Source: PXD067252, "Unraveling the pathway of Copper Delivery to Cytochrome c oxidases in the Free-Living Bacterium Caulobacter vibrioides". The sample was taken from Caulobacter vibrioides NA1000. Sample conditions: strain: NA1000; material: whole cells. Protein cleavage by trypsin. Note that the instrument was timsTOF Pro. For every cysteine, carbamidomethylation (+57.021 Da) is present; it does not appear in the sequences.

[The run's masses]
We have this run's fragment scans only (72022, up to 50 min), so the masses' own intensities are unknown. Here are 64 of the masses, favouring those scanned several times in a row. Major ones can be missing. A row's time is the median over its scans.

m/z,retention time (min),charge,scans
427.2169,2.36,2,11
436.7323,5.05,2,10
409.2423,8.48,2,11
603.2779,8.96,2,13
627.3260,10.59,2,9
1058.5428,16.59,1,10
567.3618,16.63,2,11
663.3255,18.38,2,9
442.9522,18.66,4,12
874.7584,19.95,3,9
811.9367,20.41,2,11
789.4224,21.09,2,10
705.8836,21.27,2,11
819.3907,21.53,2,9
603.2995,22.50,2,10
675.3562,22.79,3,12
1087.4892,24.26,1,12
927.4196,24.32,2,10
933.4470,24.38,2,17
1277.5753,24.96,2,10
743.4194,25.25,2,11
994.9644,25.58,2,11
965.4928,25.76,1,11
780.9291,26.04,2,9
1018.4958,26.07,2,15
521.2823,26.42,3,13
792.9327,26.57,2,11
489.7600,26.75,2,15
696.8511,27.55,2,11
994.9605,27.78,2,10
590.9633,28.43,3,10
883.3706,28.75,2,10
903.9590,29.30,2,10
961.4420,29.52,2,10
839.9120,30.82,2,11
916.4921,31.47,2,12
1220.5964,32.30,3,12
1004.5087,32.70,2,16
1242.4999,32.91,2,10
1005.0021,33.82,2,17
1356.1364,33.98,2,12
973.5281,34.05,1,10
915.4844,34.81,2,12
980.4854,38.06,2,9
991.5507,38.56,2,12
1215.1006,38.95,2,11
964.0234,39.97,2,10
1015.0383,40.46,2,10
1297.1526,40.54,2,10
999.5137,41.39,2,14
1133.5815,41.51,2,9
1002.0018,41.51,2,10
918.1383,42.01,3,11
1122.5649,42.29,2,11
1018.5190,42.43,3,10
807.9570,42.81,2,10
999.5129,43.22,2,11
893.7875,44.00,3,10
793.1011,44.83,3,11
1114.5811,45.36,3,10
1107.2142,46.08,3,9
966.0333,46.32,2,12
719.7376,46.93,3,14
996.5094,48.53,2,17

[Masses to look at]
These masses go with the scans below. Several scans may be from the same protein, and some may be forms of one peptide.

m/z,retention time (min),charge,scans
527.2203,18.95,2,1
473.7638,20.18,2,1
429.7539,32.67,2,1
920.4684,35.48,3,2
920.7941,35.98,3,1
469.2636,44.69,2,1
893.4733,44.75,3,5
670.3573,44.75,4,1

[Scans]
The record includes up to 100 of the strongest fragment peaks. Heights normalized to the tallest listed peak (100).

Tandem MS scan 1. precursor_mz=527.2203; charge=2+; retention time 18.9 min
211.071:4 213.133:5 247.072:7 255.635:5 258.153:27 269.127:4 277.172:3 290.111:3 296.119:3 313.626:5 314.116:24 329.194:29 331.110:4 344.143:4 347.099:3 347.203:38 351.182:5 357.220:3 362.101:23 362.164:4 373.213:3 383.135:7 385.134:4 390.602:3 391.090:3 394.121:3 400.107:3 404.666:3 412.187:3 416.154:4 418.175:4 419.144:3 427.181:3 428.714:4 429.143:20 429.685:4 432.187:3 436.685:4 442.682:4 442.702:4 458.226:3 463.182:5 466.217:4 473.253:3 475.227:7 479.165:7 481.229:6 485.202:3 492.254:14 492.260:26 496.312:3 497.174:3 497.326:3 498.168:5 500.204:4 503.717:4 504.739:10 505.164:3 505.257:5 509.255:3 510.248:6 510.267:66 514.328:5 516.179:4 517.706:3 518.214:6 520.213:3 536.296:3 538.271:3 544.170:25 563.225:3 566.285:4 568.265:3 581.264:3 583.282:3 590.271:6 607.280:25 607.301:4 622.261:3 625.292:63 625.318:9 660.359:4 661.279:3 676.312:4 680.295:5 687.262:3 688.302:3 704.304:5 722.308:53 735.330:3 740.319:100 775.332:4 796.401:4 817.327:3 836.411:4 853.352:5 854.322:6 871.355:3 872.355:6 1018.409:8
Best candidate: [-18.0106]-EAMDDYATR
ID confidence: low, 60%
Runners-up: nothing close
Protein: Acetyl-CoA acetyltransferase (CCNA_00938, A0A0H3C4Z7), if the peptide is right
Identified fragments: y3 at 347.203; y4 at 510.267; y4^2 at 255.635; y5 at 625.292; y6 at 740.319; y7 at 871.355; b3 at 314.116; b4 at 429.143; b5 at 544.170; y2-H2O at 258.153; y3-H2O at 329.194; y4-H2O at 492.254; y5-H2O at 607.280; y6-H2O at 722.308; y7-H2O at 853.352; y7-H2O^2 at 427.181; prec-H2O^2 at 518.214; internal MD at 247.072; internal MDD at 362.101; internal DDY at 394.121

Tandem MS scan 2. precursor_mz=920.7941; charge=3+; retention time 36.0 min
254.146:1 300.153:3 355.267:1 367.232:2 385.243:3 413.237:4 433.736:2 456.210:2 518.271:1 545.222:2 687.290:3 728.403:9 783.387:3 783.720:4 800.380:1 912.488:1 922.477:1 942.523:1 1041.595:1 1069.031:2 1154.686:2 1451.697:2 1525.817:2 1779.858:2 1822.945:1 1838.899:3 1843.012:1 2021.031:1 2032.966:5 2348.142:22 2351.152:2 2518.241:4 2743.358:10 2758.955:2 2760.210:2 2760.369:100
Best candidate: ELGIPDDKLN[+0.9840]VNGGACALGHPIGASGAR
ID confidence: low, 55%
Runners-up: ELGIPDDKLNVN[+0.9840]GGACALGHPIGASGAR [very low, 30%]
Protein: Acetyl-CoA acetyltransferase (CCNA_00938, A0A0H3C4Z7)
Identified fragments (first sequence): y6 at 518.271; y8 at 728.403; y10 at 922.477; y16 at 1451.697; y17^2 at 783.387; y19 at 1779.858; y21 at 2021.031; y24 at 2348.142; y26 at 2518.241; b3 at 300.153; b4 at 413.237; b18 at 1838.899; b20 at 2032.966; a4 at 385.243; prec at 2760.369; internal PDDK at 456.210

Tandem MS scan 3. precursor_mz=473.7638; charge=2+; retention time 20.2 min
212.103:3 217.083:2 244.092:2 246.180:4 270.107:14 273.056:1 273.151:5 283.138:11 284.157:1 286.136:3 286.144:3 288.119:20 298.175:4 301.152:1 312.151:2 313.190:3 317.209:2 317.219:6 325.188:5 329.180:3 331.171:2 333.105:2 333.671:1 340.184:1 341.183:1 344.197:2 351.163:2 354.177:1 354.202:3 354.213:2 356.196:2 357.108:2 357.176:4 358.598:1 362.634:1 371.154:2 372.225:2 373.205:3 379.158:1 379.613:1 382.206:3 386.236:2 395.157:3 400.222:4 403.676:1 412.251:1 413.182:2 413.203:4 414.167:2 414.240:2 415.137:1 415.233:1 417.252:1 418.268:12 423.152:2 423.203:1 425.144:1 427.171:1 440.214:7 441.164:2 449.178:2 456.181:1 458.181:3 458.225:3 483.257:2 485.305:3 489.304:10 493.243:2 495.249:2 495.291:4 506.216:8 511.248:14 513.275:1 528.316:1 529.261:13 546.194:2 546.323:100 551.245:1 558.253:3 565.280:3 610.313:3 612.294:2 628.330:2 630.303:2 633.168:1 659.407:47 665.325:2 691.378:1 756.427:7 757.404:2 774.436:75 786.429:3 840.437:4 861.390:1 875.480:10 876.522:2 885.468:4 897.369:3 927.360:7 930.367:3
Best candidate: ATDLGATAVK
ID confidence: very high, 99%
Runners-up: nothing close
Protein: Acetyl-CoA acetyltransferase (CCNA_00938, A0A0H3C4Z7)
Identified fragments: y2 at 246.180; y3 at 317.219; y4 at 418.268; y5 at 489.304; y6 at 546.323; y7 at 659.407; y8 at 774.436; y9 at 875.480; b3 at 288.119; b5 at 458.225; b6 at 529.261; b7 at 630.303; y6-H2O at 528.316; y8-H2O at 756.427; y8-NH3 at 757.404; b3-H2O at 270.107; b5-H2O at 440.214; b6-H2O at 511.248; b7-H2O at 612.294; internal TD at 217.083; internal GATA at 301.152; internal DLGA at 357.176

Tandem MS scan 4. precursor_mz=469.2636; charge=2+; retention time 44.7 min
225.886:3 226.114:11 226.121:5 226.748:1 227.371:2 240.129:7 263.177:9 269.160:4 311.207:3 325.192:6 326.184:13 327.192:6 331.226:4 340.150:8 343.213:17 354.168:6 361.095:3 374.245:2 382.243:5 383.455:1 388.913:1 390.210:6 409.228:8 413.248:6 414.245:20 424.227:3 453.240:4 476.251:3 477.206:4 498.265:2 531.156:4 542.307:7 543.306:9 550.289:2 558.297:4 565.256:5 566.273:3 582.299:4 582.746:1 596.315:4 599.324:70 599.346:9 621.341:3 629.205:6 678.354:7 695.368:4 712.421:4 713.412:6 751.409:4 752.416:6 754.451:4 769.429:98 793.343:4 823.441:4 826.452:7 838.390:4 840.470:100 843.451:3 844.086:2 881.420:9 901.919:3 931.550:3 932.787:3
Best candidate: PAGLGQAPAR
ID confidence: very high, 99%
Runners-up: nothing close
Protein: Acetyl-CoA acetyltransferase (CCNA_00938, A0A0H3C4Z7)
Identified fragments: y3 at 343.213; y4 at 414.245; y5 at 542.307; y6 at 599.324; y7 at 712.421; y8 at 769.429; y9 at 840.470; b3 at 226.121; y3-NH3 at 326.184; y6-NH3 at 582.299; y8-NH3 at 752.416; y9-NH3 at 823.441

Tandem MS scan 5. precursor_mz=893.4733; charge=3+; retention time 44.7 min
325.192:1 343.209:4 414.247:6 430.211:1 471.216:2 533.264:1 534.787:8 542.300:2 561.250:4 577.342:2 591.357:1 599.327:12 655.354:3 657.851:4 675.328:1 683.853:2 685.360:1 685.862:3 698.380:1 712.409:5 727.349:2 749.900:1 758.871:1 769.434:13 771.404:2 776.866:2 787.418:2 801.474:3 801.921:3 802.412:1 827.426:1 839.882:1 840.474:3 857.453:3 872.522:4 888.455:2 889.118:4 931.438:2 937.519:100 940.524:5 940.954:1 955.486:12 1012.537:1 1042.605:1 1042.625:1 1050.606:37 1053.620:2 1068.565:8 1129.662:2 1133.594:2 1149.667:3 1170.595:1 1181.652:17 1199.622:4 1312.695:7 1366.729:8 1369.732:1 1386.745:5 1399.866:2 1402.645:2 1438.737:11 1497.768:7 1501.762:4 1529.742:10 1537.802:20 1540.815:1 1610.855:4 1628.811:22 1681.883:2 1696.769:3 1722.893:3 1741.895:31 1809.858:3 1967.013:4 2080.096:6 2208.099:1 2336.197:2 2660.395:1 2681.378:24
Relative to scan 4, this peptide measures about 1740.89 Da heavier. The peaks in common include scan 4's y3, y4, y5, y7, y8 and y9. Moved by the same mass: scan 4's b3 to 1967.013 (b20 here).
Best candidate: AGVAGDKVEQIIMGCVLPAGLGQAPAR
ID confidence: very high, 99%
Runners-up: nothing close
Protein: Acetyl-CoA acetyltransferase (CCNA_00938, A0A0H3C4Z7)
Identified fragments: y3 at 343.209; y4 at 414.247; y5 at 542.300; y7 at 712.409; y8 at 769.434; y9 at 840.474; y10 at 937.519; y11 at 1050.606; y12 at 1149.667; y13^2 at 655.354; y14 at 1366.729; y15 at 1497.768; y16 at 1610.855; b6 at 471.216; b8 at 698.380; b9 at 827.426; b10 at 955.486; b11 at 1068.565; b11^2 at 534.787; b12 at 1181.652; b13 at 1312.695; b14 at 1369.732; b14^2 at 685.360; b15 at 1529.742; b16 at 1628.811; b17 at 1741.895; b20 at 1967.013; b21 at 2080.096; b24 at 2336.197; internal GCVL at 430.211

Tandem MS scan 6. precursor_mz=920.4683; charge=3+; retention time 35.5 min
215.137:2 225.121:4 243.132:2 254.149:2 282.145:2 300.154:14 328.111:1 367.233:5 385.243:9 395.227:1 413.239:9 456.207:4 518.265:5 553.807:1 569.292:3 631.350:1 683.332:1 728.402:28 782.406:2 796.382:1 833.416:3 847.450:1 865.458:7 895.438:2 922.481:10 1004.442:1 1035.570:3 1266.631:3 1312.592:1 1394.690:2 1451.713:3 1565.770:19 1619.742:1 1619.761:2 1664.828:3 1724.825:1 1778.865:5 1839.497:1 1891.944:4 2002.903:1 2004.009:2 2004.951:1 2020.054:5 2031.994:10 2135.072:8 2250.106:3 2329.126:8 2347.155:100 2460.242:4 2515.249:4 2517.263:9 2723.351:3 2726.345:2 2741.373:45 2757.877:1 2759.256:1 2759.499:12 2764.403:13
Best candidate: ELGIPDDKLNVNGGACALGHPIGASGAR
ID confidence: very high, 99%
Runners-up: nothing close
Protein: Acetyl-CoA acetyltransferase (CCNA_00938, A0A0H3C4Z7)
Identified fragments: y6 at 518.265; y7 at 631.350; y8 at 728.402; y9 at 865.458; y10 at 922.481; y11 at 1035.570; y12^2 at 553.807; y13 at 1266.631; y15 at 1394.690; y16 at 1451.713; y17 at 1565.770; y18 at 1664.828; y19 at 1778.865; y20 at 1891.944; y21 at 2020.054; y22 at 2135.072; y23 at 2250.106; y24 at 2347.155; y25 at 2460.242; y26 at 2517.263; b2 at 243.132; b3 at 300.154; b4 at 413.239; b17 at 1724.825; b20 at 2031.994; y9-H2O at 847.450; y24-H2O at 2329.126; b2-H2O at 225.121; b3-H2O at 282.145; b4-H2O at 395.227; a2 at 215.137; a4 at 385.243; internal PDD at 328.111; internal PDDK at 456.207; internal PDDKL at 569.292; internal PDDKLN at 683.332

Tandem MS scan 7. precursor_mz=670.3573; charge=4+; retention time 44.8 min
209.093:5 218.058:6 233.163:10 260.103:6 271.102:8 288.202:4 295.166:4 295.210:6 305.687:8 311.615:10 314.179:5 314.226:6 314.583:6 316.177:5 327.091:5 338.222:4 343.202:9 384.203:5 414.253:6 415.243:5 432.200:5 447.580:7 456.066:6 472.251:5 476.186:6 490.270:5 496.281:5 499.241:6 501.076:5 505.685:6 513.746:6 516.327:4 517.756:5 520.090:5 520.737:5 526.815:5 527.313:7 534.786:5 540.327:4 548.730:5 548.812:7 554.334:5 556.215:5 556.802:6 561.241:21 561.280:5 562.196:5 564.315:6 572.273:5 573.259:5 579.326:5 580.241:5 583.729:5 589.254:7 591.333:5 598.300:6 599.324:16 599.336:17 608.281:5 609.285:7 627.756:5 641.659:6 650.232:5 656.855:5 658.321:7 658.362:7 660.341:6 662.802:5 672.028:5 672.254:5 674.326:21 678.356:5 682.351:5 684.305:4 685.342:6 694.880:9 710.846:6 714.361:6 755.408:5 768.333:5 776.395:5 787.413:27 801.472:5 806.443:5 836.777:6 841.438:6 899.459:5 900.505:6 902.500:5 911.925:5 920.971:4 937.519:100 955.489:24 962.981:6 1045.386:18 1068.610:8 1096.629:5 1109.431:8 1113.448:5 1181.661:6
Same neutral mass as scan 5, at another charge and at about the same time. Shared peaks include that scan's b10, b11^2, b12, y3, y4 and y10.
Best candidate: AGVAGDKVEQIIMGCVLPAGLGQAPAR
ID confidence: high, 90%
Runners-up: nothing close
Protein: Acetyl-CoA acetyltransferase (CCNA_00938, A0A0H3C4Z7)
Identified fragments: y3 at 343.202; y4 at 414.253; y10 at 937.519; b7 at 599.324; b10 at 955.489; b11^2 at 534.786; b12 at 1181.661; b12^2 at 591.333; b13^2 at 656.855

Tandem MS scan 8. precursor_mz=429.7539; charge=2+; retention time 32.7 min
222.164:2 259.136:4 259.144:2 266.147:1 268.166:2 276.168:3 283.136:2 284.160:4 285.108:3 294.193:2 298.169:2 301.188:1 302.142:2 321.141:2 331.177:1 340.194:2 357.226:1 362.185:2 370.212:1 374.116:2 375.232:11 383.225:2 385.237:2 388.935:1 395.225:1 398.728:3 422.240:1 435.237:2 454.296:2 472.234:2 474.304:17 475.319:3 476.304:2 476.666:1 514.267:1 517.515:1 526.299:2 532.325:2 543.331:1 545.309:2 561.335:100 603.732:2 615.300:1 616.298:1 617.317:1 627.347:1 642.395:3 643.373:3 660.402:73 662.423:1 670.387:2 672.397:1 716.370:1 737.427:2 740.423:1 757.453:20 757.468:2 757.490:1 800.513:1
Best candidate: TPVSVVTR
ID confidence: very high, 99%
Runners-up: nothing close
Protein: Acetyl-CoA acetyltransferase (CCNA_00938, A0A0H3C4Z7)
Identified fragments: y2 at 276.168; y3 at 375.232; y4 at 474.304; y5 at 561.335; y6 at 660.402; y7 at 757.453; y2-NH3 at 259.144; y3-H2O at 357.226; y5-H2O at 543.331; y6-H2O at 642.395; y6-NH3 at 643.373; y7-NH3 at 740.423; internal PVS-H2O at 266.147; internal PVS at 284.160; internal PVSV at 383.225

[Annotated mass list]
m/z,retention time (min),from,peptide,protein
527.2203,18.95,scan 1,[-18.0106]-EAMDDYATR (uncertain),"Acetyl-CoA acetyltransferase (A0A0H3C4Z7), if the peptide is right"
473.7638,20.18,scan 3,ATDLGATAVK,Acetyl-CoA acetyltransferase (A0A0H3C4Z7)
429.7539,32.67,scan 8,TPVSVVTR,Acetyl-CoA acetyltransferase (A0A0H3C4Z7)
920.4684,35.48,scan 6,ELGIPDDKLNVNGGACALGHPIGASGAR,Acetyl-CoA acetyltransferase (A0A0H3C4Z7)
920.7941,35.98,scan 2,ELGIPDDKLN[+0.9840]VNGGACALGHPIGASGAR (site uncertain),Acetyl-CoA acetyltransferase (A0A0H3C4Z7)
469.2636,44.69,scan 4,PAGLGQAPAR,Acetyl-CoA acetyltransferase (A0A0H3C4Z7)
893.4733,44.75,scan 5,AGVAGDKVEQIIMGCVLPAGLGQAPAR,Acetyl-CoA acetyltransferase (A0A0H3C4Z7)
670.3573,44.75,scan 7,AGVAGDKVEQIIMGCVLPAGLGQAPAR,Acetyl-CoA acetyltransferase (A0A0H3C4Z7)

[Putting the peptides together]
- Scans 2, 3, 4, 5, 6, 7 and 8: 5 peptides of Acetyl-CoA acetyltransferase (CCNA_00938, A0A0H3C4Z7). These scans cover residues 29-38, 44-70, 204-211 and 332-359 of its 395 residues. Scan 1 may belong here too.